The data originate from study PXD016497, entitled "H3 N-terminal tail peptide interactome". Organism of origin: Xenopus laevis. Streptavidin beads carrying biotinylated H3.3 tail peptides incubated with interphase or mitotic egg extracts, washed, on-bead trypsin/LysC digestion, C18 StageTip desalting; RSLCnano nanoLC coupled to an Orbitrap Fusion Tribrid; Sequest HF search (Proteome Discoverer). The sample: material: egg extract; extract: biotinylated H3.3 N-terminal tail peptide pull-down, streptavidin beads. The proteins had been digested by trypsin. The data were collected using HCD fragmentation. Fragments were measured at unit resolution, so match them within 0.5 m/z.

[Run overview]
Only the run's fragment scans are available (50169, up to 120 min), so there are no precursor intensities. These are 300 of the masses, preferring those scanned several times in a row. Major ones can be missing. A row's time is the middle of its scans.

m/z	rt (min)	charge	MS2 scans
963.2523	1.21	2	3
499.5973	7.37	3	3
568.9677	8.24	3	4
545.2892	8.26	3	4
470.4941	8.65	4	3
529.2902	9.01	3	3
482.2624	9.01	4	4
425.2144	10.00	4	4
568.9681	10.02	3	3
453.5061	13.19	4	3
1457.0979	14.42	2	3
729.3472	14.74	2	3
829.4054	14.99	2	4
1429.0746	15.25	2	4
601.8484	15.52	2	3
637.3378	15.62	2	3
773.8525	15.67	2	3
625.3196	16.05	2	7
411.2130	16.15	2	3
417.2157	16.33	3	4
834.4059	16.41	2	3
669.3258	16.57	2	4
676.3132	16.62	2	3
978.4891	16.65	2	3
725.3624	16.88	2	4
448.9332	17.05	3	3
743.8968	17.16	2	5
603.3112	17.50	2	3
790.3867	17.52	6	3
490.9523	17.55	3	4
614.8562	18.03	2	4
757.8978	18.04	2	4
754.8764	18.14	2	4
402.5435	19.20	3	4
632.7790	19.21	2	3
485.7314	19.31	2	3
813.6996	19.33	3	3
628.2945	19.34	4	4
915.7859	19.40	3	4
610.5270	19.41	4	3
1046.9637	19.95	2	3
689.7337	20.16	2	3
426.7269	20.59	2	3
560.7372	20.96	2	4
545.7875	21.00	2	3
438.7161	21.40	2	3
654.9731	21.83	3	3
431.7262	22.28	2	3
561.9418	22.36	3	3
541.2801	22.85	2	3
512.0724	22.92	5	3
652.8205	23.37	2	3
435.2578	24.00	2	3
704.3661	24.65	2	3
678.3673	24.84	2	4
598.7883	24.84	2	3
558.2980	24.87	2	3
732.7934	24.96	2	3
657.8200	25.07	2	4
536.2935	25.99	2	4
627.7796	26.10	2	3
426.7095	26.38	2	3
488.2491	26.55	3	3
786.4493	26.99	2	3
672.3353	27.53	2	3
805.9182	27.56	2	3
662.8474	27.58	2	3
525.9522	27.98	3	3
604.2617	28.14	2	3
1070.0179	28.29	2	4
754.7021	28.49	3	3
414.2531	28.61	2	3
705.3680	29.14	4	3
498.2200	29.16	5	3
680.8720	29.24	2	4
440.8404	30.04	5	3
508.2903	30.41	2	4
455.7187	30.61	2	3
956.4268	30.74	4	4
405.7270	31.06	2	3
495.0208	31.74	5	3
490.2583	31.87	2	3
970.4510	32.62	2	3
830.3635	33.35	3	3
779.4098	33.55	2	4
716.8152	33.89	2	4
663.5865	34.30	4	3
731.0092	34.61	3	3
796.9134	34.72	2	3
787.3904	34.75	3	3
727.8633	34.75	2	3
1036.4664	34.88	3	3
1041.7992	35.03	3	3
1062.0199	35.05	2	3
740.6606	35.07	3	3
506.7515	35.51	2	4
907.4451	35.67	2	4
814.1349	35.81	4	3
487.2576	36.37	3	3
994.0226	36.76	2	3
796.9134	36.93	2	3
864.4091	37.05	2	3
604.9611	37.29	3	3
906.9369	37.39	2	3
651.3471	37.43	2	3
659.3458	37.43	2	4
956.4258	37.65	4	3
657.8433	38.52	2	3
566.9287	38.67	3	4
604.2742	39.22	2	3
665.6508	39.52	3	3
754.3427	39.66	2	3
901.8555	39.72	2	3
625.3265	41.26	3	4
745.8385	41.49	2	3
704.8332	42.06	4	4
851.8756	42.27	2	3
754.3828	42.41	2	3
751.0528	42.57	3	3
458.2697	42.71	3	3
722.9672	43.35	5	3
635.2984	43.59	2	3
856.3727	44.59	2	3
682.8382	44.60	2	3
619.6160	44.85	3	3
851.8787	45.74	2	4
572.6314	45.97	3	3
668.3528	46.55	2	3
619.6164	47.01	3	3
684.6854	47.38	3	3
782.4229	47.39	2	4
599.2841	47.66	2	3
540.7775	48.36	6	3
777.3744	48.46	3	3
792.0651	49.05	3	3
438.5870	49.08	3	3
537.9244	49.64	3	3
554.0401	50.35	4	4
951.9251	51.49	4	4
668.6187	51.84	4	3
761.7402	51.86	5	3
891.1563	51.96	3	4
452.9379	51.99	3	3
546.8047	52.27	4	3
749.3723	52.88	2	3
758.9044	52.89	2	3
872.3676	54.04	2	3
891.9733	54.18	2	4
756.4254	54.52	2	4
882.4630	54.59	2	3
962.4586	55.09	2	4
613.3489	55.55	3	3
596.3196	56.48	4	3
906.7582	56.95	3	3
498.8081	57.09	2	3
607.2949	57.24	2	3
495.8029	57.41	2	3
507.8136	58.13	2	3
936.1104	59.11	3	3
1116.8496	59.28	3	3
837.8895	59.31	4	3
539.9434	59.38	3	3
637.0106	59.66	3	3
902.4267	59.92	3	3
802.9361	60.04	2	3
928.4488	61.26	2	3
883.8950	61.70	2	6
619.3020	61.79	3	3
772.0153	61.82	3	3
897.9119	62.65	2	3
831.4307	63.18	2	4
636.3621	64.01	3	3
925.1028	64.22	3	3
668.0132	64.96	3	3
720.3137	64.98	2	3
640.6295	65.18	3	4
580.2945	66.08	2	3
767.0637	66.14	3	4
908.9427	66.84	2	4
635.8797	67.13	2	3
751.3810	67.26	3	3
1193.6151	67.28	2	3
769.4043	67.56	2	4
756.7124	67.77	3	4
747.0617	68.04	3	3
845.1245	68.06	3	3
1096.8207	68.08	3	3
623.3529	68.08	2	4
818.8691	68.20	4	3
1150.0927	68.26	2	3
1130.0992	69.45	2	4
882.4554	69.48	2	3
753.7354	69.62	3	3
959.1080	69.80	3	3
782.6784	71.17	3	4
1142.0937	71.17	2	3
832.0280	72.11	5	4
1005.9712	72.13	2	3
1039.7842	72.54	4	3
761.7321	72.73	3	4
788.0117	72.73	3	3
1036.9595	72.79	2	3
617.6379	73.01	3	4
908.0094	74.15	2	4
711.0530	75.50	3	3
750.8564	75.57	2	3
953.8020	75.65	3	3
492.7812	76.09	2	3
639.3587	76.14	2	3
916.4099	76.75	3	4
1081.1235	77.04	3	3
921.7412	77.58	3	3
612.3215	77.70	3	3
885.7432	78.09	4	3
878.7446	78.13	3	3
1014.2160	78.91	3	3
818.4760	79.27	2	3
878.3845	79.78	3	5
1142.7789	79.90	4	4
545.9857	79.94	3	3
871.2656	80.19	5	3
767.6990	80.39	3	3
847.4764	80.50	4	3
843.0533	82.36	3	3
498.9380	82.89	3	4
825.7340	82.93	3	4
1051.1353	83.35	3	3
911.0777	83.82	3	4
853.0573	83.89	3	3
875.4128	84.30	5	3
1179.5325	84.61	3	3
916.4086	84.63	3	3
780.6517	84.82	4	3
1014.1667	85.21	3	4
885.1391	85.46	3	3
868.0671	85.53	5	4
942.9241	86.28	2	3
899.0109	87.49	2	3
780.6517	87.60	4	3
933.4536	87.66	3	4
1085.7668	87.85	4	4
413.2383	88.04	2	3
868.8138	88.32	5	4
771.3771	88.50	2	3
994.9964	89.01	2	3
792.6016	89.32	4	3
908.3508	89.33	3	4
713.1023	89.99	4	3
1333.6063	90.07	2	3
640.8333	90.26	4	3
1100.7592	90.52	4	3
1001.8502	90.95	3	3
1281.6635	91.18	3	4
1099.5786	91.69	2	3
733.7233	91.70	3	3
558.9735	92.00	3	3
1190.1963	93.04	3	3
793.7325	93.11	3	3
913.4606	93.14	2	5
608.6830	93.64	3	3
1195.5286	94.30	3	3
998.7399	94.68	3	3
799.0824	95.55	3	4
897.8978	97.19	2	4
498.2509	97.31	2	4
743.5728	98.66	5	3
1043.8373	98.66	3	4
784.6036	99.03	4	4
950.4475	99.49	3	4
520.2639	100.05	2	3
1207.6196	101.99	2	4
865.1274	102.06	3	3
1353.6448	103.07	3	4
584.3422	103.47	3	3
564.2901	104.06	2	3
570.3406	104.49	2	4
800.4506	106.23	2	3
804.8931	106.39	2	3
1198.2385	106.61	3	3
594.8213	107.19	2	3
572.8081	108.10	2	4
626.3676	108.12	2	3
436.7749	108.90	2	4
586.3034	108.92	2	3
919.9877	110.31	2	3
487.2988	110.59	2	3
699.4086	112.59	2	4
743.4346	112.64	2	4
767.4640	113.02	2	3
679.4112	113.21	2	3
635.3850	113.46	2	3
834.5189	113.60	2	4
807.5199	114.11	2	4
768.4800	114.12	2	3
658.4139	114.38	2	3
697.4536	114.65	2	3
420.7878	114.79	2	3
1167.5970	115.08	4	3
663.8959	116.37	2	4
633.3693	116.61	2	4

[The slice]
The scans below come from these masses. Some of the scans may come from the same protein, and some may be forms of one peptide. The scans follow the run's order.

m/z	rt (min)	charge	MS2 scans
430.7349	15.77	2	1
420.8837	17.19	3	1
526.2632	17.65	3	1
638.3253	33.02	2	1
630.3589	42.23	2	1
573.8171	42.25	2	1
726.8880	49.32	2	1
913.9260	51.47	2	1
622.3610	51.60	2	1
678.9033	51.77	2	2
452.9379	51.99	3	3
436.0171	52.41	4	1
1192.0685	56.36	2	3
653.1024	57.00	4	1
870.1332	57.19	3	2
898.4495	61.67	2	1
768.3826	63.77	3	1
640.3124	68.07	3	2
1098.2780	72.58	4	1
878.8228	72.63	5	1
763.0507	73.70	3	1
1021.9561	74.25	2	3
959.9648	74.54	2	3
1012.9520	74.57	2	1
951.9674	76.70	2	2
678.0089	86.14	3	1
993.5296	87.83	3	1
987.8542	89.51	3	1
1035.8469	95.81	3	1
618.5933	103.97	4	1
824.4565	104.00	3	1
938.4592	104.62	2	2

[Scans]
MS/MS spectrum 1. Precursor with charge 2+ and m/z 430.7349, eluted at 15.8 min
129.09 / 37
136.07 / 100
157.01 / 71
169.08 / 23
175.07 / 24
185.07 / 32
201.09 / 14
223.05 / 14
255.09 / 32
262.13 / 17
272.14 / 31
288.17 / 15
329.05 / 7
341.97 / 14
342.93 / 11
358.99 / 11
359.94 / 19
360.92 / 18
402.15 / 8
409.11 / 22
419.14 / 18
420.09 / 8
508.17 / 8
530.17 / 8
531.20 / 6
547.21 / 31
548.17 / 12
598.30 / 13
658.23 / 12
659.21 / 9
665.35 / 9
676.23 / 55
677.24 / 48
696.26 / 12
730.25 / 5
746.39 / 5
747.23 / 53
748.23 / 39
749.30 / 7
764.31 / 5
Peak annotations: y1+ at 175.07, y2+ at 272.14, y3+ at 419.14, y4+ at 547.21, y5+ at 676.23, y6+ at 747.23, b2+ at 185.07, y2-NH3+ at 255.09, y3-NH3+ at 402.15, y4-NH3+ at 530.17, y6-NH3+ at 730.25, a2+ at 157.01, y5-H2O+ or a6+ at 658.23, y4+ isotope at 548.17
Leading candidate: LAEQFPR [high, 99%]

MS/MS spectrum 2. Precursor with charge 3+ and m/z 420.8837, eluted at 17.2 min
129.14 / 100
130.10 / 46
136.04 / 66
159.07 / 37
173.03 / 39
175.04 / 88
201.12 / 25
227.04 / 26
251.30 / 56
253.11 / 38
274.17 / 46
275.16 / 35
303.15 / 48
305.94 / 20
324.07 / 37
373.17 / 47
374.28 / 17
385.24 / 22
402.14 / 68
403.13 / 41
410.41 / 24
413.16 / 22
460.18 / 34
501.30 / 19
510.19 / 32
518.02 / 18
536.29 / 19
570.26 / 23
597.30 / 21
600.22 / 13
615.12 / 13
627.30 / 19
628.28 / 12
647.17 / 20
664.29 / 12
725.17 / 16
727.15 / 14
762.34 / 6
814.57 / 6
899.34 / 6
Peak annotations: y1+ at 175.04, y2+ at 303.15, y4+ at 501.30, y4++ at 251.30, y6+ at 615.12, b4+ at 518.02, b5++ at 324.07, y6-H2O+ at 597.30
Leading candidate: EEMQKGGTPKR [medium, 80%]; EKDLQEDKQK [very low, 5%]
The evidence is split between these peptides.

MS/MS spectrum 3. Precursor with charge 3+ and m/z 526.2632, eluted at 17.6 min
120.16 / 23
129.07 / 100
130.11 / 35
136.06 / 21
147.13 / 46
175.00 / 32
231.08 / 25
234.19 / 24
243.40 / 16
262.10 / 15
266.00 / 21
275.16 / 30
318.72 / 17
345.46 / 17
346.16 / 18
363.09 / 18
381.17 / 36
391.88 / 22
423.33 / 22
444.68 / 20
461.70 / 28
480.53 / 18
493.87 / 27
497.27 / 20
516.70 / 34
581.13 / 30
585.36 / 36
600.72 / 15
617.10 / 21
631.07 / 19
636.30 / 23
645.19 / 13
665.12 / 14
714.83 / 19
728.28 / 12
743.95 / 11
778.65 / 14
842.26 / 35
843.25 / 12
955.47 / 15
Peak annotations: y1+ at 147.13, y2+ at 234.19, y3+ at 381.17, y5+ at 581.13, y6+ at 728.28, y7+ at 842.26, b2+ at 266.00, b3+ at 363.09, b5++ at 275.16, b6+ at 636.30, b6++ at 318.72, y1-H2O+ at 129.07, b3-NH3+ at 346.16, F immonium at 120.16, y7+ isotope at 843.25
Leading candidate: KHPDASVNFAEFSK [high, 99%]

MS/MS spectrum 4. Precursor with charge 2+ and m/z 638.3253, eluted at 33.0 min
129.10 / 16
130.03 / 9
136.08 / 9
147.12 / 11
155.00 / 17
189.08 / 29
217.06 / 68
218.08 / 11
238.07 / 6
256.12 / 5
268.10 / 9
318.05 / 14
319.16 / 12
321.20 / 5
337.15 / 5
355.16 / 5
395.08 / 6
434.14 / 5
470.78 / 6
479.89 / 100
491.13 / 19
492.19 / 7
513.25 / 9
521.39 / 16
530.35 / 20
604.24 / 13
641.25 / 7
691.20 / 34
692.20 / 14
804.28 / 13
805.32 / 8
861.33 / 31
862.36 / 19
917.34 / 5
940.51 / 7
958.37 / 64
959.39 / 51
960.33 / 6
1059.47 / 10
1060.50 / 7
Peak annotations: y1+ at 147.12, y4+ at 434.14, y5+ at 491.13, y6+ at 604.24, y7+ at 691.20, y8+ at 804.28, y9+ at 861.33, y10+ at 958.37, y10++ at 479.89, y11+ at 1059.47, y11++ at 530.35, b2+ at 217.06, b3+ at 318.05, y1-H2O+ at 129.10, y7-H2O++ at 337.15, y10-H2O+ at 940.51, y10-H2O++ at 470.78, y11-H2O++ at 521.39, a2+ at 189.08, y5+ isotope at 492.19, y7+ isotope at 692.20, y8+ isotope at 805.32, y9+ isotope at 862.36, y11+ isotope at 1060.50
Leading candidate: SETPGLSIGDTAK [high, 99%]

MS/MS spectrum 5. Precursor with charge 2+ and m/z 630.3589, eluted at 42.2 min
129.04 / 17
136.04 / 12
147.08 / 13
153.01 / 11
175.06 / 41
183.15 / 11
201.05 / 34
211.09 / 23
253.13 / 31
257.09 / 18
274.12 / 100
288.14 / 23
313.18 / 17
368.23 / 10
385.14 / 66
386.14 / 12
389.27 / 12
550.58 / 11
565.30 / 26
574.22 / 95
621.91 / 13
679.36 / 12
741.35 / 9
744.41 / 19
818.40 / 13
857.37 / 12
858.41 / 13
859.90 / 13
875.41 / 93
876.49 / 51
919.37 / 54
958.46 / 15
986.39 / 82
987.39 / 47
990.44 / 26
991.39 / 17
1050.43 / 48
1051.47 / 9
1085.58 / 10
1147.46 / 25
Peak annotations: y1+ at 175.06, y2+ at 274.12, y5+ at 679.36, y7+ at 875.41, y8+ at 990.44, y9++ at 574.22, b3+ at 385.14, b6+ at 744.41, b7+ at 857.37, b8+ at 986.39, b9+ at 1085.58, y2-NH3+ at 257.09, y7-NH3+ at 858.41, b2-NH3+ at 253.13, b3-NH3+ at 368.23, a8+ at 958.46, Y immonium at 136.04, y7+ isotope at 876.49, b8+ isotope at 987.39, y8+ isotope at 991.39
Leading candidate: LRDPVYLEVR [high, 99%]

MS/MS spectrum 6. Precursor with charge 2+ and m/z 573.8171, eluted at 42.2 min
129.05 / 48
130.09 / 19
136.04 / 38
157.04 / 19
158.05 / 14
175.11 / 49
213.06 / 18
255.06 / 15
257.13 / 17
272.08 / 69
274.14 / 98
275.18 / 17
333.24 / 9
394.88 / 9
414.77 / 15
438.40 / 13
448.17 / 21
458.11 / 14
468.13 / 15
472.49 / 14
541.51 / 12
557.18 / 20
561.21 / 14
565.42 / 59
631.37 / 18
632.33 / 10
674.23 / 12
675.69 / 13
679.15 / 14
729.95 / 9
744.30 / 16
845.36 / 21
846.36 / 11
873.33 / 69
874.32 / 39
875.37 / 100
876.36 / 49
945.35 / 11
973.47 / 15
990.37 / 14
Against scan 5, the neutral mass is about 113.08 Da lighter. Recurring here: that scan's y1+, y2+, y7+ and y8+. Shifted by that mass: that scan's b3+ to 272.08 (b2+ here), b6+ to 631.37 (b5+ here), b7+ to 744.30 (b6+ here), b8+ to 873.33 (b7+ here).
Peak annotations: y1+ at 175.11, y2+ at 274.14, y7+ at 875.37, y7++ at 438.40, y8+ at 990.37, b2+ at 272.08, b4+ at 468.13, b5+ at 631.37, b6+ at 744.30, b7+ at 873.33, y1-H2O+ at 157.04, y2-NH3+ at 257.13, y8-NH3+ at 973.47, b2-NH3+ at 255.06, a1+ at 129.05, a7+ at 845.36, Y immonium at 136.04, b5+ isotope at 632.33, b7+ isotope at 874.32, y7+ isotope at 876.36
Leading candidate: RDPVYLEVR [high, 99%]

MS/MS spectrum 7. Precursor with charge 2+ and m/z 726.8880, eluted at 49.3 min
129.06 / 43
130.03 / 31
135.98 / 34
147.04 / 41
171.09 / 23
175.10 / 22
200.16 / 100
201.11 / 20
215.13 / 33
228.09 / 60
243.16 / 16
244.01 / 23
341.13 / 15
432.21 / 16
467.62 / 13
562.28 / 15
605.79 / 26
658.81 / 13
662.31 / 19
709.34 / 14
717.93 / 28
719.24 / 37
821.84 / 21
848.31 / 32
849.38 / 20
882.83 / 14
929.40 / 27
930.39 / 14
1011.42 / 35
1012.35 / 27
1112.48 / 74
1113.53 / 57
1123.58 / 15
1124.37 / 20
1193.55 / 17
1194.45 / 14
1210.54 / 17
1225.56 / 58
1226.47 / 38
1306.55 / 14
Peak annotations: y1+ at 175.10, y4+ at 432.21, y7+ at 719.24, y8+ at 848.31, y9+ at 1011.42, y10+ at 1112.48, y11+ at 1225.56, b2+ at 228.09, b3+ at 341.13, a2+ at 200.16, p-H2O++ at 717.93, Y immonium at 135.98, y8+ isotope at 849.38, y9+ isotope at 1012.35, y10+ isotope at 1113.53, y11+ isotope at 1226.47
Leading candidate: NIITYESTVVSAR [high, 99%]

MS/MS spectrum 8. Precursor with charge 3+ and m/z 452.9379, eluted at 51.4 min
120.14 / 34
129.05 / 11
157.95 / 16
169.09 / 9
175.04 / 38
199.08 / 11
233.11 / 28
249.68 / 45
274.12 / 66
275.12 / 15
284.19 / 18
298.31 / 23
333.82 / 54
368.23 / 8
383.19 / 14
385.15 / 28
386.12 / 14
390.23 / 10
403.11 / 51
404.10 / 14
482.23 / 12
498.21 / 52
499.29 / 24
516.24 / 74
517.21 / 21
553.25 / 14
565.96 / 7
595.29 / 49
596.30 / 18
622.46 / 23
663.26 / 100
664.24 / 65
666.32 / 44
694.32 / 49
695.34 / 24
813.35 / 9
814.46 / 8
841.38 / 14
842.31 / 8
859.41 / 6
Peak annotations: y1+ at 175.04, y2+ at 274.12, y3+ at 403.11, y4+ at 516.24, y5+ at 663.26, y7+ at 859.41, y9++ at 565.96, y10++ at 622.46, b3+ at 383.19, b4+ at 498.21, b4++ at 249.68, b5+ at 595.29, b5++ at 298.31, b6+ at 694.32, b7+ at 841.38, y1-NH3+ at 157.95, y3-H2O+ at 385.15, a2+ at 199.08, F immonium at 120.14, y3+ isotope at 404.10, y4+ isotope at 517.21, b5+ isotope at 596.30, b6+ isotope at 695.34, b7+ isotope at 842.31
Leading candidate: ILRDPVFLEVR [high, 99%]

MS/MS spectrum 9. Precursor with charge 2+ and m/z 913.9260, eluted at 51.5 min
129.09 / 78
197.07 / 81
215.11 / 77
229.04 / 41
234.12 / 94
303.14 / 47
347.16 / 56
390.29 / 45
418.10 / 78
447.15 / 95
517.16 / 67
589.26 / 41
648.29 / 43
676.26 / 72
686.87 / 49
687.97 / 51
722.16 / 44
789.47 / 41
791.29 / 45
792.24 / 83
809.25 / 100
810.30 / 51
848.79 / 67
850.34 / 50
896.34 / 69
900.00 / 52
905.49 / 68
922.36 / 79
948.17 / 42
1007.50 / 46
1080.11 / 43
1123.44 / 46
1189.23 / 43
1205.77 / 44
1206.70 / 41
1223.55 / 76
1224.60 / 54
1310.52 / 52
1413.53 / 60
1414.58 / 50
Peak annotations: y2+ at 234.12, y3+ at 347.16, y4+ at 418.10, y6+ at 648.29, y8++ at 447.15, y9+ at 1007.50, y11+ at 1223.55, y12+ at 1310.52, y13+ at 1413.53, b2+ at 215.11, b5+ at 517.16, y1-H2O+ at 129.09, b2-H2O+ at 197.07, y11+ isotope at 1224.60, y13+ isotope at 1414.58
Leading candidate: LTAQCSTDNNMMVAISK [high, 99%]

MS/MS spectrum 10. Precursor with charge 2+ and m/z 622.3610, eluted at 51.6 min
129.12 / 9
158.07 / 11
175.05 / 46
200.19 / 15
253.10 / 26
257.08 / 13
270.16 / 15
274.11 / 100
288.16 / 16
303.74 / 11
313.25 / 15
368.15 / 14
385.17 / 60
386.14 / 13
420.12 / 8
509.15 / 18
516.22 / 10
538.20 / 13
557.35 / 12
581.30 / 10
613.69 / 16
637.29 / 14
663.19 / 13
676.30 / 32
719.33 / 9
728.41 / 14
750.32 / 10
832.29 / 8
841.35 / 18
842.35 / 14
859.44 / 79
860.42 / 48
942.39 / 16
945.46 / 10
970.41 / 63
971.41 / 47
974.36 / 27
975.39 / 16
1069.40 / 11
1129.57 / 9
Relative to scan 8, this peptide measures about 113.08 Da lighter. Recurring here: scan 8's y1+, y2+, y4+, y5+ and y7+. Shifted by that mass: scan 8's b3+ to 270.16 (b2+ here), b4+ to 385.17 (b3+ here), b6+ to 581.30 (b5+ here), b7+ to 728.41 (b6+ here).
Peak annotations: y1+ at 175.05, y2+ at 274.11, y4+ at 516.22, y5+ at 663.19, y7+ at 859.44, y8+ at 974.36, b2+ at 270.16, b3+ at 385.17, b5+ at 581.30, b6+ at 728.41, b7+ at 841.35, b8+ at 970.41, b9+ at 1069.40, y1-NH3+ at 158.07, y2-NH3+ at 257.08, b2-NH3+ at 253.10, b3-NH3+ at 368.15, y7+ isotope at 860.42, b8+ isotope at 971.41, y8+ isotope at 975.39
Leading candidate: LRDPVFLEVR [high, 99%]

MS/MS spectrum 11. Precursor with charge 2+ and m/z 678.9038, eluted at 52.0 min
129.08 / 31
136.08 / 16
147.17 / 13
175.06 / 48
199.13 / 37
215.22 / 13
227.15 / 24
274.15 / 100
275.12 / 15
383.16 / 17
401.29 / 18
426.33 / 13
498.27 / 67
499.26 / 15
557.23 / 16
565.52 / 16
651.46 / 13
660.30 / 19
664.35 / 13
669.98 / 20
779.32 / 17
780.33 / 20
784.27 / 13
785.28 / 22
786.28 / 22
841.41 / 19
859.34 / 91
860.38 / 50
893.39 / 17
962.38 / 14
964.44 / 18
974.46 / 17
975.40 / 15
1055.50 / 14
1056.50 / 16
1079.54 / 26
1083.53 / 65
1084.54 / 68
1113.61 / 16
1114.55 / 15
The same neutral mass as scan 8, in a different charge state. Recurring here: that scan's b3+, b4+, b7+, y1+, y2+ and y7+.
Peak annotations: y1+ at 175.06, y2+ at 274.15, y7+ at 859.34, y8+ at 974.46, b2+ at 227.15, b3+ at 383.16, b4+ at 498.27, b7+ at 841.41, b9+ at 1083.53, y9-NH3+ at 1113.61, a2+ at 199.13, p-H2O++ at 669.98, y7+ isotope at 860.38
Leading candidate: ILRDPVFLEVR [high, 99%]

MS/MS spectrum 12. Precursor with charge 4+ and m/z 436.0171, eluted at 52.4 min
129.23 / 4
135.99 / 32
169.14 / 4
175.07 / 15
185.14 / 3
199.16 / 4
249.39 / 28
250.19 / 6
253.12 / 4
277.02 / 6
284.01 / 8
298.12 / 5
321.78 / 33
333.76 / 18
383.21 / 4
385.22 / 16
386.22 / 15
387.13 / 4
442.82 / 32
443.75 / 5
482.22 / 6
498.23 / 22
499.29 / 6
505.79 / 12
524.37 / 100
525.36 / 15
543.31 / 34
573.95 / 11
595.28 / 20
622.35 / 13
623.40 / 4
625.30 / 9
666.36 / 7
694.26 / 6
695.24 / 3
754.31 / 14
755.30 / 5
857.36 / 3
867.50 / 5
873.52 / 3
Peak annotations: y1+ at 175.07, y4+ at 543.31, y5++ at 321.78, y7++ at 442.82, y8++ at 524.37, y9++ at 573.95, y10++ at 622.35, y12+++ at 505.79, b3+ at 383.21, b4+ at 498.23, b5+ at 595.28, b5++ at 298.12, b6+ at 694.26, b7+ at 857.36, y5-NH3+ at 625.30, y6-NH3+ at 754.31, y7-NH3+ at 867.50, a2+ at 199.16, a6+ at 666.36, Y immonium at 135.99, b4+ isotope at 499.29, b6+ isotope at 695.24, y6-NH3+ isotope at 755.30
Leading candidate: ILRDPVYLEVRVLR [high, 99%]

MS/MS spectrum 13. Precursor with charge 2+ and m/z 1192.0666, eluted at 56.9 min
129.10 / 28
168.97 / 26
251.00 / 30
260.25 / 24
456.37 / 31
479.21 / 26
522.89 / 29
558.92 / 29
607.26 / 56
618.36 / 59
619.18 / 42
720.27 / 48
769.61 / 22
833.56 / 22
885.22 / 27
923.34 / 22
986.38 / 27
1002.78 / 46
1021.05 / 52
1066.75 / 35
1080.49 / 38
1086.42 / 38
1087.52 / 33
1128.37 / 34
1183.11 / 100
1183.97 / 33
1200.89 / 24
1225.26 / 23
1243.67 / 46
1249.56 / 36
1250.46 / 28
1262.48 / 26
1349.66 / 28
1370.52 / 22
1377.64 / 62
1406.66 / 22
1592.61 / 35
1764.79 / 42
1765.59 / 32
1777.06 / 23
Peak annotations: y2+ at 260.25, b9+ at 1080.49, b10+ at 1243.67, b11+ at 1406.66, b13+ at 1592.61, b15+ at 1764.79, y1-H2O+ at 129.10, y4+ or b4+ at 456.37, p-H2O++ at 1183.11
Leading candidate: IARDMQYTTYYADGDYPVIK [fairly high, 90%]

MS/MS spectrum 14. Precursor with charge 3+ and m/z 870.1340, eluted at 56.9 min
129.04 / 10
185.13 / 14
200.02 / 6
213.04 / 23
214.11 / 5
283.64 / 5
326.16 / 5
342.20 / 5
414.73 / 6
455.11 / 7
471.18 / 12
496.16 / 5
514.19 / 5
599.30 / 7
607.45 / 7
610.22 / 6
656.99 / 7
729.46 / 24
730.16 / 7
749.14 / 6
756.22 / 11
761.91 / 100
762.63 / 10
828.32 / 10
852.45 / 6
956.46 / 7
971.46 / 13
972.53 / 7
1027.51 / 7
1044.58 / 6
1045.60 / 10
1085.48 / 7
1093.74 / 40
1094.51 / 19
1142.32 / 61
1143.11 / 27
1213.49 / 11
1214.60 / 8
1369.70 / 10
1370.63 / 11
Peak annotations: y4+ at 471.18, y5+ at 599.30, y7+ at 828.32, y7++ at 414.73, y8+ at 956.46, y9+ at 1027.51, y9++ at 514.19, y11+ at 1213.49, y11++ at 607.45, y12++ at 656.99, y13+ at 1369.70, y22++ at 1093.74, y22+++ at 729.46, y23++ at 1142.32, y23+++ at 761.91, b2+ at 213.04, b3+ at 326.16, y1-H2O+ at 129.04, a2+ at 185.13, y11+ isotope at 1214.60
Leading candidate: VLLPPGGGSNISFGVGEAQTQQPARK [fairly high, 90%]

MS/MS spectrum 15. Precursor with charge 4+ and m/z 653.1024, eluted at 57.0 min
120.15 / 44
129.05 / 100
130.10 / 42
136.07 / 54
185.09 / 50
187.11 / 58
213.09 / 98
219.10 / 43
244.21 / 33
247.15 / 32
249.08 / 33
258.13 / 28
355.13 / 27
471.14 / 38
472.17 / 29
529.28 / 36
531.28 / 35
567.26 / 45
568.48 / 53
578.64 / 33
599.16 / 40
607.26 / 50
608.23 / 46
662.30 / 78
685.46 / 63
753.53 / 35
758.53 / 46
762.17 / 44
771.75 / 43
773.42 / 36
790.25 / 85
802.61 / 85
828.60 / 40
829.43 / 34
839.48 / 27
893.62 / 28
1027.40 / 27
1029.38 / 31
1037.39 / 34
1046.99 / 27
Peak annotations: y4+ at 471.14, y5+ at 599.16, y7+ at 828.60, y9+ at 1027.40, y13++ at 685.46, y15++ at 802.61, b2+ at 213.09, y1-H2O+ at 129.05, y6-H2O++ at 355.13, a2+ at 185.09, F immonium at 120.15
Leading candidate: VLLPPGGGSNISFGVGEAQTQQPARK as its M+1 isotope [fairly high, 90%]

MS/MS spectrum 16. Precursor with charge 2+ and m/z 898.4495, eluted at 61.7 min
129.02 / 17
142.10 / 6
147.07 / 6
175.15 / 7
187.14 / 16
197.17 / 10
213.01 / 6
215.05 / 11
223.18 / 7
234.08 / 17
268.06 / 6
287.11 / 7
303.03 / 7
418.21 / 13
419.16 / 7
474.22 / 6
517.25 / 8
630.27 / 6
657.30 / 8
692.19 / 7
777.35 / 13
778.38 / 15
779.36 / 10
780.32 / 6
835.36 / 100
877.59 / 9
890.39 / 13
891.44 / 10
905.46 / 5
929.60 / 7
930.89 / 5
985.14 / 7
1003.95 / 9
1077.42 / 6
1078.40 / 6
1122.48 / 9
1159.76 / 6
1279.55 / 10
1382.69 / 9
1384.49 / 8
Peak annotations: y1+ at 147.07, y2+ at 234.08, y4+ at 418.21, y6+ at 630.27, y10+ at 1077.42, y13+ at 1382.69, b2+ at 215.05, y1-H2O+ at 129.02, b2-H2O+ at 197.17, b3-H2O+ at 268.06, a2+ at 187.14, y5+ or b5+ at 517.25, b12+ or y12+ at 1279.55, p-NH3++ at 890.39
Leading candidate: LTAQCTTDSNMLVAISK [high, 99%]

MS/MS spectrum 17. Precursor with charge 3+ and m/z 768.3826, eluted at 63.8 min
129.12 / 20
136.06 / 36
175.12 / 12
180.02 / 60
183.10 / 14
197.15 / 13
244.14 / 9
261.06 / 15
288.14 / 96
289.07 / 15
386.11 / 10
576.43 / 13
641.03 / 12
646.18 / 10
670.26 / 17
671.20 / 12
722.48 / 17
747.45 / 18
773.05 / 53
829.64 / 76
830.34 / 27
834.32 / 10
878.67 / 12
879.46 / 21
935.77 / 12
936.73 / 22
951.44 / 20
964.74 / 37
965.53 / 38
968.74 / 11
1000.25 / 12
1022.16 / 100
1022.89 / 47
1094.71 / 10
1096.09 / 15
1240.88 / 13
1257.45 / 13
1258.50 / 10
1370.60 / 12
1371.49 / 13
Peak annotations: y1+ at 175.12, y2+ at 288.14, y10++ at 576.43, y11++ at 641.03, y12++ at 722.48, y13++ at 773.05, y14++ at 829.64, y15++ at 879.46, y16++ at 935.77, y17++ at 964.74, y18++ at 1022.16, b2+ at 261.06, b6+ at 646.18, b17++ at 951.44, y3-NH3+ at 386.11, Y immonium at 136.06
Leading candidate: LM[Oxidation]DGNVITYESTFVSARDIR [high, 99%]

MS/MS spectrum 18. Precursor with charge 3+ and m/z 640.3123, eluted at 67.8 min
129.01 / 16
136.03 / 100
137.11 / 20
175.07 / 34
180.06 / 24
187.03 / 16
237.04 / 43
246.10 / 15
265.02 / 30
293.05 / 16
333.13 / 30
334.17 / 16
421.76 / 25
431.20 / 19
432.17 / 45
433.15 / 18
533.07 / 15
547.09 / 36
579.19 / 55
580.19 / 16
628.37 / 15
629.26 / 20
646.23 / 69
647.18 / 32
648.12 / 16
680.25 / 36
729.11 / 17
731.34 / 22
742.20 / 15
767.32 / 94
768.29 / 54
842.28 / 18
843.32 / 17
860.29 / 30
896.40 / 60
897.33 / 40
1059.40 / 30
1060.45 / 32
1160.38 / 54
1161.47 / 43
Peak annotations: y1+ at 175.07, y2+ at 246.10, y3+ at 333.13, y4+ at 432.17, y5+ at 579.19, y6+ at 680.25, y7+ at 767.32, y8+ at 896.40, y9+ at 1059.40, y10+ at 1160.38, b5+ at 547.09, b6+ at 646.23, b8+ at 860.29, b8++ at 431.20, y11-H2O++ at 628.37, b7-NH3+ at 742.20, b8-H2O+ at 842.28, b8-H2O++ at 421.76, a7+ at 731.34, b6-NH3+ or y11-NH3++ at 629.26, Y immonium at 136.03, y5+ isotope at 580.19, b6+ isotope at 647.18, y7+ isotope at 768.29, y8+ isotope at 897.33, y10+ isotope at 1161.47
Leading candidate: LM[Oxidation]DGNVITYESTFVSAR [high, 99%]

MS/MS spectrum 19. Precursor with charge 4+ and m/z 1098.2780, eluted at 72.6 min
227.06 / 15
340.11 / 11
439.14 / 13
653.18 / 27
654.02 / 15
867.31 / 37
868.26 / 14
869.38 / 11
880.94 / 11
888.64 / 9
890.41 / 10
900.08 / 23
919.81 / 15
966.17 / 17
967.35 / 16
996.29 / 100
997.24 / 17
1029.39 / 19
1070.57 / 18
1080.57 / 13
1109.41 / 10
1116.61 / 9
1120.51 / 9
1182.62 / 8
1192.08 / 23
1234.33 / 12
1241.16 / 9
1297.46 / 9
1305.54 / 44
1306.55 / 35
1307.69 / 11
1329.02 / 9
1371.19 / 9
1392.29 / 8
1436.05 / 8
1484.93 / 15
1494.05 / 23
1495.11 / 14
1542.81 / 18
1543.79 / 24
Peak annotations: y8+ at 867.31, y9+ at 966.17, y12+ at 1305.54, y12++ at 653.18, b10+ at 1182.62, b11+ at 1297.46, b16++ at 900.08, b19++ at 1070.57, b21++ at 1192.08, b23+++ at 880.94, b25++ at 1436.05, b27++ at 1542.81, y20-H2O++ at 1116.61, b26+++ or y27-H2O+++ at 996.29, y8+ isotope at 868.26, y12+ isotope at 1306.55
Leading candidate: LAEQFPRQVLDSKASKPEDIEEEDDDVPELVGNFDEASK as its M+1 isotope [fairly high, 85%]

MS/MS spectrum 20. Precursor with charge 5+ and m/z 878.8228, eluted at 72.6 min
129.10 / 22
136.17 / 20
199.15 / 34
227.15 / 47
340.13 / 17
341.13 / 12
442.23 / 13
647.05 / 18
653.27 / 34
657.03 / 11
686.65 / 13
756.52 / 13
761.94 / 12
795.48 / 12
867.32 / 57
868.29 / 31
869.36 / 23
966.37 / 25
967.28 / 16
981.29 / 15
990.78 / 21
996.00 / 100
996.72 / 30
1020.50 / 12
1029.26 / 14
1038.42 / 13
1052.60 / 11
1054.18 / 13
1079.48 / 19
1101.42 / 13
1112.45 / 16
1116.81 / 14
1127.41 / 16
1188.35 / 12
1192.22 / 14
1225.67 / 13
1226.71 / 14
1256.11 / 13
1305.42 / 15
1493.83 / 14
Peak annotations: y8+ at 867.32, y9+ at 966.37, y10+ at 1079.48, y12+ at 1305.42, y12++ at 653.27, b4+ at 442.23, b20++ at 1127.41, b22++ at 1256.11, b26+++ at 996.00, y1-H2O+ at 129.10, b9-NH3+ at 1052.60, y8+ isotope at 868.29, y9+ isotope at 967.28
Leading candidate: LAEQFPRQVLDSKASKPEDIEEEDDDVPELVGNFDEASK as its M+1 isotope [medium, 80%]

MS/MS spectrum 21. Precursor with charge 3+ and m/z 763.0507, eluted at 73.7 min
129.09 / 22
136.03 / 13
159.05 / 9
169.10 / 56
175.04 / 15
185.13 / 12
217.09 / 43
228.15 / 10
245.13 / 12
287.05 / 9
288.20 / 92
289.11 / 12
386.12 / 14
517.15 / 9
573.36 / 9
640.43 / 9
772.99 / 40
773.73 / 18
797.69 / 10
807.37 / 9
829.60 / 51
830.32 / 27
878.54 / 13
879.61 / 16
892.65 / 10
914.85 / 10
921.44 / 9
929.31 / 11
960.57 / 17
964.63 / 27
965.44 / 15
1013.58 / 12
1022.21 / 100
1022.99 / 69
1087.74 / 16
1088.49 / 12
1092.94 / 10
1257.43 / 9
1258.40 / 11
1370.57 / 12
Relative to scan 17, this peptide measures about 16.00 Da lighter. Shared peaks include scan 17's y1+, y2+, y13++, y17++ and y18++. Shifted by that mass: scan 17's b2+ to 245.13.
Peak annotations: y1+ at 175.04, y2+ at 288.20, y13++ at 772.99, y17++ at 964.63, y18++ at 1022.21, y19++ at 1087.74, b2+ at 245.13, y3-NH3+ at 386.12, a2+ at 217.09, y14++ or b15++ at 829.60, Y immonium at 136.03
Leading candidate: LMDGNVITYESTFVSARDIR [fairly high, 90%]

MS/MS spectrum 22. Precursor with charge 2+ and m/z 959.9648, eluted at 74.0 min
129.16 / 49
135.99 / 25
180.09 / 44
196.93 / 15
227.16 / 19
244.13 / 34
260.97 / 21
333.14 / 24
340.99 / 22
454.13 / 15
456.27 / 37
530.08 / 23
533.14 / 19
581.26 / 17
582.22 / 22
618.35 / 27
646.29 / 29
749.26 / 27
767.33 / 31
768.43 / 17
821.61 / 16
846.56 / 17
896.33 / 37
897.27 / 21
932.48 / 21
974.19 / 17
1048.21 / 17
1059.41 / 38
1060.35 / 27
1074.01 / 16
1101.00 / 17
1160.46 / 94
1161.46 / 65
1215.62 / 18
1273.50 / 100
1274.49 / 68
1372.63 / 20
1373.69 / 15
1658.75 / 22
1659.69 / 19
The same neutral mass as scan 18, at another charge, but 6 min later. Shared peaks include scan 18's b6+, y3+, y7+, y8+, y9+ and y10+.
Peak annotations: y3+ at 333.14, y7+ at 767.33, y8+ at 896.33, y9+ at 1059.41, y10+ at 1160.46, y10++ at 581.26, y11+ at 1273.50, y12+ at 1372.63, y15+ at 1658.75, b2+ at 260.97, b6+ at 646.29, y7-H2O+ at 749.26, b5-NH3+ at 530.08, a6+ at 618.35, Y immonium at 135.99, y7+ isotope at 768.43, y8+ isotope at 897.27, y9+ isotope at 1060.35, y10+ isotope at 1161.46, y11+ isotope at 1274.49, y12+ isotope at 1373.69, y15+ isotope at 1659.69
Leading candidate: LM[Oxidation]DGNVITYESTFVSAR [high, 99%]

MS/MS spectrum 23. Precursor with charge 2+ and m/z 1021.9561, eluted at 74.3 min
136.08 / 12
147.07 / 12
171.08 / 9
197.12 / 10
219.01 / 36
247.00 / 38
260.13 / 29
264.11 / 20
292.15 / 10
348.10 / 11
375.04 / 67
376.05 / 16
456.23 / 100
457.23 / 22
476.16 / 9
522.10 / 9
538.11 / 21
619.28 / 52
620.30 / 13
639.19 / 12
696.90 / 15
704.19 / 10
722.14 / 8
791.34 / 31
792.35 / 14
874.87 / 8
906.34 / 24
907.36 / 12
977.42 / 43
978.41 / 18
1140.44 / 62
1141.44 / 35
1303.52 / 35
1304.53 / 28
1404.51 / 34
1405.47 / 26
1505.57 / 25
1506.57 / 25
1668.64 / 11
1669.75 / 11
Peak annotations: y1+ at 147.07, y2+ at 260.13, y4+ at 456.23, y5+ at 619.28, y7+ at 791.34, y8+ at 906.34, y9+ at 977.42, y10+ at 1140.44, y11+ at 1303.52, y12+ at 1404.51, y13+ at 1505.57, y14+ at 1668.64, b2+ at 247.00, b3+ at 375.04, b4+ at 538.11, b5+ at 639.19, b6-H2O+ at 722.14, a2+ at 219.01, Y immonium at 136.08, b3+ isotope at 376.05, y4+ isotope at 457.23, y5+ isotope at 620.30, y7+ isotope at 792.35, y8+ isotope at 907.36, y9+ isotope at 978.41, y10+ isotope at 1141.44, y11+ isotope at 1304.53, y12+ isotope at 1405.47, y13+ isotope at 1506.57, y14+ isotope at 1669.75
Leading candidate: DMQYTTYYADGDYPVIK [high, 99%]

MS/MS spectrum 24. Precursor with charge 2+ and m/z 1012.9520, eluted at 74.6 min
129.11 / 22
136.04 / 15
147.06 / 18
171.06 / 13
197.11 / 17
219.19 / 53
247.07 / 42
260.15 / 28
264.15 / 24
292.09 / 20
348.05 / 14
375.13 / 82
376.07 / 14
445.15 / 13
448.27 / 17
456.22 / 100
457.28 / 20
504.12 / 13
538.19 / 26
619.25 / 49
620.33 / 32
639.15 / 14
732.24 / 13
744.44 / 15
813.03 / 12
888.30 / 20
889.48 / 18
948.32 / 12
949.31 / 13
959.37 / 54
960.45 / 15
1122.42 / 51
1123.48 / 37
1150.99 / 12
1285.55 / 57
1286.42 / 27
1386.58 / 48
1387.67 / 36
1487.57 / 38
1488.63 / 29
Peak annotations: y1+ at 147.06, y2+ at 260.15, y4+ at 456.22, y5+ at 619.25, y8+ at 888.30, y8++ at 445.15, y9+ at 959.37, y10+ at 1122.42, y11+ at 1285.55, y12+ at 1386.58, y13+ at 1487.57, y13++ at 744.44, b2+ at 247.07, b3+ at 375.13, b4+ at 538.19, b5+ at 639.15, y1-H2O+ at 129.11, a2+ at 219.19, Y immonium at 136.04, b3+ isotope at 376.07, y4+ isotope at 457.28, y9+ isotope at 960.45, y10+ isotope at 1123.48, y11+ isotope at 1286.42, y12+ isotope at 1387.67, y13+ isotope at 1488.63
Leading candidate: DMQYTTYYAD[Dehydrated]GDYPVIK [low, 45%]; DMQYTTYYADGD[Dehydrated]YPVIK [low, 45%]
The site of the modification is ambiguous.

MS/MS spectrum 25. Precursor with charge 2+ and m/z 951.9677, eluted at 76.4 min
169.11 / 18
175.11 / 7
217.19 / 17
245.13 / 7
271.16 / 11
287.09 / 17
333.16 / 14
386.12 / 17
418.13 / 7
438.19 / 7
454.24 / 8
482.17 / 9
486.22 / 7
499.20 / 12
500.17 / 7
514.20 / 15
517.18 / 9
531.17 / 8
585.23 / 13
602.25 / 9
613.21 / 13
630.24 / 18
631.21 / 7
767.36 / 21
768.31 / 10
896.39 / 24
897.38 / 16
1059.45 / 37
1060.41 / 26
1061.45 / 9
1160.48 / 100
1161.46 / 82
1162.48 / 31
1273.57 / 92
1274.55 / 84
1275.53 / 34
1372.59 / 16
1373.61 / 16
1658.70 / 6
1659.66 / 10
Compared with scan 22, the neutral mass is about 15.99 Da lighter. Recurring here: that scan's y3+, y7+, y8+, y9+, y10+, y11+, y12+ and y15+. Shifted by that mass: that scan's b2+ to 245.13, b6+ to 630.24.
Peak annotations: y1+ at 175.11, y3+ at 333.16, y7+ at 767.36, y8+ at 896.39, y9+ at 1059.45, y10+ at 1160.48, y11+ at 1273.57, y12+ at 1372.59, y15+ at 1658.70, b2+ at 245.13, b5+ at 531.17, b6+ at 630.24, b5-NH3+ at 514.20, b6-NH3+ at 613.21, a2+ at 217.19, a6+ at 602.25, b6+ isotope at 631.21, y7+ isotope at 768.31, y8+ isotope at 897.38, y9+ isotope at 1060.41, y10+ isotope at 1161.46, y11+ isotope at 1274.55, y12+ isotope at 1373.61
Leading candidate: LMDGNVITYESTFVSAR [high, 99%]

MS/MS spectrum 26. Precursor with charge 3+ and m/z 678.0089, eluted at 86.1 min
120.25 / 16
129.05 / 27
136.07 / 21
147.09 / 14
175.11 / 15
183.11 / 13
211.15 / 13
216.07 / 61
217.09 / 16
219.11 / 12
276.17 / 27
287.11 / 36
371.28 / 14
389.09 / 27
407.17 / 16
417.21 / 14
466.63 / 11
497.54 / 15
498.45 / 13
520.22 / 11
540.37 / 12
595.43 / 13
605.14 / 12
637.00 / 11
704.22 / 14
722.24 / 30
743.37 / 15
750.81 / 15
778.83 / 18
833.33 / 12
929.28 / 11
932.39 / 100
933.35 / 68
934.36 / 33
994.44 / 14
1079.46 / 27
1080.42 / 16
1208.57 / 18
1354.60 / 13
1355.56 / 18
Peak annotations: y1+ at 175.11, y7+ at 722.24, y9+ at 932.39, y9++ at 466.63, y10+ at 1079.46, y10++ at 540.37, y12+ at 1354.60, y13++ at 743.37, b2+ at 216.07, b3+ at 287.11, b13++ at 750.81, b17++ at 929.28, y7-H2O+ at 704.22, y11-H2O++ at 595.43, b4-NH3+ at 417.21, y9+ isotope at 933.35, y10+ isotope at 1080.42
Leading candidate: TNAFIMFQFPLSCGATKR [fairly high, 90%]

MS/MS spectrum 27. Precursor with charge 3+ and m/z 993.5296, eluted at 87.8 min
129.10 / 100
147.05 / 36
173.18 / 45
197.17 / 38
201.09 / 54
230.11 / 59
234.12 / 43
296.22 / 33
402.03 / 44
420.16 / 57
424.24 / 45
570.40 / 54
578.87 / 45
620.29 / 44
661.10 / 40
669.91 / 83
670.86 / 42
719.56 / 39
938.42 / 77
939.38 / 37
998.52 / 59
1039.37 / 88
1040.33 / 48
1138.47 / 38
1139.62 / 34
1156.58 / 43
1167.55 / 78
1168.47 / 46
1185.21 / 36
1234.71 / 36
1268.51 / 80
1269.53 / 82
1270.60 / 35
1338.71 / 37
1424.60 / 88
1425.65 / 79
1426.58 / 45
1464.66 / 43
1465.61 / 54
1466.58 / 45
Peak annotations: y1+ at 147.05, y2+ at 234.12, y4+ at 420.16, y6+ at 620.29, y9+ at 938.42, y10+ at 1039.37, y11+ at 1167.55, y12+ at 1268.51, y14+ at 1424.60, b11+ at 1156.58, b11++ at 578.87, b12+ at 1269.53, y1-H2O+ at 129.10, a2+ at 201.09, y9+ isotope at 939.38, y10+ isotope at 1040.33, y11+ isotope at 1168.47, b12+ isotope at 1270.60, y14+ isotope at 1425.65
Leading candidate: DLTKPSLSLNSISVVGVTQTSCQSLSVSK [fairly high, 90%]

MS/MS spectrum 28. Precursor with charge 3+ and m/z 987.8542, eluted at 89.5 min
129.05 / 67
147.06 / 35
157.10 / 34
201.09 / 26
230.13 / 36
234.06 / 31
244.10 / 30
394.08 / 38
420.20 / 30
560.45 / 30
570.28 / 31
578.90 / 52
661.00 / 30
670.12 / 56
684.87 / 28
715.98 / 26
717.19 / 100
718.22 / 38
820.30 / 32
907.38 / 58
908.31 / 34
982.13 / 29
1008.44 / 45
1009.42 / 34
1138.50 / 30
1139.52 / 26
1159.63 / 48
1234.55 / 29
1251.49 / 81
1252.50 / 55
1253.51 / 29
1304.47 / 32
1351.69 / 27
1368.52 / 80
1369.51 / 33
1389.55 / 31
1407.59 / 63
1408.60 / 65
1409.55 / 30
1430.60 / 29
Peak annotations: y1+ at 147.06, y2+ at 234.06, y4+ at 420.20, y7+ at 717.19, y8+ at 820.30, y9+ at 907.38, y10+ at 1008.44, y12+ at 1251.49, y14+ at 1407.59, b11++ at 578.90, b28++ at 1408.60, y1-H2O+ at 129.05, y12-NH3+ at 1234.55, b11-H2O+ at 1138.50, a2+ at 201.09, p-H2O+++ at 982.13, y7+ isotope at 718.22, y9+ isotope at 908.31, y10+ isotope at 1009.42, y12+ isotope at 1252.50
Leading candidate: DLTKPSLSLNSISVVGVDQTSCPSLSVSK [fairly high, 90%]

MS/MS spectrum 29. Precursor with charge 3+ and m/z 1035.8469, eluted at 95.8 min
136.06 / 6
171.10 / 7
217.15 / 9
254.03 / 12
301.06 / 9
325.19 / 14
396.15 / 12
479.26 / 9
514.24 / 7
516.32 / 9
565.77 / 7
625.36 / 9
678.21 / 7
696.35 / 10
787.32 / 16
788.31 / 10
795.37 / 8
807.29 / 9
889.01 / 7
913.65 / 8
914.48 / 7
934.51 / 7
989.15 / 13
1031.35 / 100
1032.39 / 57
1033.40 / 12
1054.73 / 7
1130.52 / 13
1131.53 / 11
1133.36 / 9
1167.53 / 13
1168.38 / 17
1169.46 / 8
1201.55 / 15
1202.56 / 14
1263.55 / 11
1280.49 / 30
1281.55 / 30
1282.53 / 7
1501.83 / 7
Peak annotations: y6+ at 787.32, y7+ at 934.51, y8+ at 1031.35, y8++ at 516.32, y9+ at 1130.52, y9++ at 565.77, y10+ at 1201.55, y13+ at 1501.83, y17++ at 913.65, b7+ at 807.29, b10+ at 1167.53, b11+ at 1280.49, b17++ at 889.01, b5-NH3+ at 514.24, b11-NH3+ at 1263.55, a2+ at 217.15, Y immonium at 136.06, y6+ isotope at 788.31, y8+ isotope at 1032.39, y9+ isotope at 1131.53, y10+ isotope at 1202.56, b11+ isotope at 1281.55
Leading candidate: FPGDNYITQMIPVGAATQAVPFPSHYQR [fairly high, 90%]

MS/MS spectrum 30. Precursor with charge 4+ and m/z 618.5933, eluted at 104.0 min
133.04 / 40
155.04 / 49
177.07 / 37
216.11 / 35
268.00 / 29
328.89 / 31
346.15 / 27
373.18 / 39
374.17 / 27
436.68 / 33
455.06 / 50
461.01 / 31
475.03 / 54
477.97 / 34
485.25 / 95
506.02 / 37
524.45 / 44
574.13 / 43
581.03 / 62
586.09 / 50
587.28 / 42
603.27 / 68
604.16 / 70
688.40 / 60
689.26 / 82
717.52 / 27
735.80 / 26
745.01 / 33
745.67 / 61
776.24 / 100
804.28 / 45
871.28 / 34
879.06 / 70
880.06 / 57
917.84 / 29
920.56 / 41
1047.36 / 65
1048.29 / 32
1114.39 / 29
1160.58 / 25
Peak annotations: y5+ at 604.16, y6+ at 717.52, y7+ at 804.28, y10+ at 1047.36, y11+ at 1160.58, y11++ at 581.03, y13++ at 688.40, y14++ at 745.01, b5+ at 603.27, y14-H2O++ at 735.80, y17+++ or b5-NH3+ at 586.09, y10+ isotope at 1048.29
Leading candidate: QITEMLPGILSQLGADSLTSLRK [fairly high, 90%]

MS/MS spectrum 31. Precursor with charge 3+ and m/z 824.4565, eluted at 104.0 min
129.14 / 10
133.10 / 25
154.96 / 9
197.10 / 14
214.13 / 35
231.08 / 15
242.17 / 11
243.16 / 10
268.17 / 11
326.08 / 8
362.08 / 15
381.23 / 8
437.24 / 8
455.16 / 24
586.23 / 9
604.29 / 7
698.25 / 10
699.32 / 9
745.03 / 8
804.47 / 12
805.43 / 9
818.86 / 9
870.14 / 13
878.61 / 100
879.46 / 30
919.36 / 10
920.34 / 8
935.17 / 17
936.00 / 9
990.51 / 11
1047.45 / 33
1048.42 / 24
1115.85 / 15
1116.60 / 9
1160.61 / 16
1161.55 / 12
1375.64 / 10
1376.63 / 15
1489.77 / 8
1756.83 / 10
Same neutral mass as scan 30, in a different charge state and at about the same time. Recurring here: that scan's y5+, y7+, y10+, y11+ and y14++.
Peak annotations: y5+ at 604.29, y7+ at 804.47, y8+ at 919.36, y9+ at 990.51, y10+ at 1047.45, y11+ at 1160.61, y13+ at 1375.64, y14++ at 745.03, y17++ at 878.61, y18++ at 935.17, y21++ at 1115.85, b2+ at 242.17, y1-H2O+ at 129.14, b3-NH3+ at 326.08, b4-NH3+ at 455.16, b6-H2O+ at 698.25, a2+ at 214.13, y10+ isotope at 1048.42, y11+ isotope at 1161.55
Leading candidate: QITEMLPGILSQLGADSLTSLRK [high, 99%]

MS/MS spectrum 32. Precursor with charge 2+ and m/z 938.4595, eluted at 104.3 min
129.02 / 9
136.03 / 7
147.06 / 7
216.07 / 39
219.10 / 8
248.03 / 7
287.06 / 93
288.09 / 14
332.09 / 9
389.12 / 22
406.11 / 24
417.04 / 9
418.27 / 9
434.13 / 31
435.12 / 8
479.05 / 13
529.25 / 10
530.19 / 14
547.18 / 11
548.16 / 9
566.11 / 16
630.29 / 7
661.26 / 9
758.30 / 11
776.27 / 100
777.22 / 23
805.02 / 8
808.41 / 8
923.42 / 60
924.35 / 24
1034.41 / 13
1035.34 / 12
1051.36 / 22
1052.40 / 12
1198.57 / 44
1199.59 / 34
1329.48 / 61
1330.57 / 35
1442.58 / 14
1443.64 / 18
Compared with scan 26, the neutral mass is about 156.10 Da lighter. Recurring here: scan 26's b2+ and b3+. Shifted by that mass: scan 26's y7+ to 566.11 (y6+ here), y9+ to 776.27 (y8+ here), y10+ to 923.42 (y9+ here), y12+ to 1198.57 (y11+ here).
Peak annotations: y1+ at 147.06, y2+ at 248.03, y5+ at 479.05, y6+ at 566.11, y8+ at 776.27, y8++ at 389.12, y9+ at 923.42, y10+ at 1051.36, y11+ at 1198.57, y12+ at 1329.48, y13+ at 1442.58, b2+ at 216.07, b3+ at 287.06, b4+ at 434.13, b5+ at 547.18, y1-H2O+ at 129.02, y8-H2O+ at 758.30, y10-NH3+ at 1034.41, b4-NH3+ at 417.04, b5-H2O+ at 529.25, b5-NH3+ at 530.19, b7-NH3+ at 808.41, a4+ at 406.11, y7-H2O+ or b6-NH3+ at 661.26, b4+ isotope at 435.12, y8+ isotope at 777.22, y9+ isotope at 924.35, y10+ isotope at 1052.40, y11+ isotope at 1199.59, y12+ isotope at 1330.57
Leading candidate: TNAFIMFQFPLSCGATK [high, 99%]

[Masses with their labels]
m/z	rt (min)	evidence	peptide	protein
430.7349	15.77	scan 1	LAEQFPR	btf3l4
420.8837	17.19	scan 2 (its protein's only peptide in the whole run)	EEMQKGGTPKR (uncertain)	dmtn.S, if the peptide is right (rests on one peptide)
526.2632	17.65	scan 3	KHPDASVNFAEFSK	a variant or close relative of High mobility group protein B2 (A0A974DX93)
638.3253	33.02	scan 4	SETPGLSIGDTAK	High mobility group protein B2 (A0A974DX93)
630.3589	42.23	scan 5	LRDPVYLEVR	gp37
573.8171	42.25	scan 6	RDPVYLEVR	gp37
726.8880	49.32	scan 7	NIITYESTVVSAR	gp37
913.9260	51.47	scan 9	LTAQCSTDNNMMVAISK	a variant or close relative of gp37
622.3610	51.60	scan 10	LRDPVFLEVR	a variant or close relative of gp37
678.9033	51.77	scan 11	ILRDPVFLEVR	a variant or close relative of gp37
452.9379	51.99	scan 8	ILRDPVFLEVR	a variant or close relative of gp37
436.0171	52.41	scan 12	ILRDPVYLEVRVLR	gp37
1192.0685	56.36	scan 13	IARDMQYTTYYADGDYPVIK	gp37
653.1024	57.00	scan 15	VLLPPGGGSNISFGVGEAQTQQPARK as its M+1 isotope	HN1 protein (A0A974H3G8)
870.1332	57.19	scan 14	VLLPPGGGSNISFGVGEAQTQQPARK	HN1 protein (A0A974H3G8)
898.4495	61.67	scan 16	LTAQCTTDSNMLVAISK	gp37
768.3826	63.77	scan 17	LM[Oxidation]DGNVITYESTFVSARDIR	a variant or close relative of gp37
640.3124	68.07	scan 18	LM[Oxidation]DGNVITYESTFVSAR	a variant or close relative of gp37
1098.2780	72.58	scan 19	LAEQFPRQVLDSKASKPEDIEEEDDDVPELVGNFDEASK as its M+1 isotope	btf3l4
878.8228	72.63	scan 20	LAEQFPRQVLDSKASKPEDIEEEDDDVPELVGNFDEASK as its M+1 isotope (uncertain)	btf3l4, if the peptide is right
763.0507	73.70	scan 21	LMDGNVITYESTFVSARDIR	a variant or close relative of gp37
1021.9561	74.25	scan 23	DMQYTTYYADGDYPVIK	gp37
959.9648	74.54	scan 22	LM[Oxidation]DGNVITYESTFVSAR	a variant or close relative of gp37
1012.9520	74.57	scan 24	DMQYTTYYAD[Dehydrated]GDYPVIK (site uncertain)	gp37
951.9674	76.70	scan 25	LMDGNVITYESTFVSAR	a variant or close relative of gp37
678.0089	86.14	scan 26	TNAFIMFQFPLSCGATKR	gp37
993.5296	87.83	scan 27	DLTKPSLSLNSISVVGVTQTSCQSLSVSK	a variant or close relative of gp37
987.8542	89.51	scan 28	DLTKPSLSLNSISVVGVDQTSCPSLSVSK	gp37
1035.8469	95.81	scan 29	FPGDNYITQMIPVGAATQAVPFPSHYQR	gp37
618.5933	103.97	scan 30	QITEMLPGILSQLGADSLTSLRK	btf3l4
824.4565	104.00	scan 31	QITEMLPGILSQLGADSLTSLRK	btf3l4
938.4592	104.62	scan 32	TNAFIMFQFPLSCGATK	gp37

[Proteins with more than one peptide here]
- Scans 1, 19, 30 and 31: 3 peptides of Transcription factor BTF3 homolog 4 (btf3l4, Q4KLF5). These scans cover residues 93-154 of its 158 residues. Scan 20 may belong here too.
- Scans 3 and 4: 2 peptides of High mobility group protein B2 (XELAEV_18005411mg, A0A974DX93) or of its close relatives.
- Scans 5, 6, 7, 8, 9, 10, 11, 12, 13, 16, 17, 18, 21, 22, 23, 24, 25, 26, 27, 28, 29 and 32: 17 peptides of Zona pellucida sperm-binding protein 4 (gp37, Q9IB72) or of its close relatives.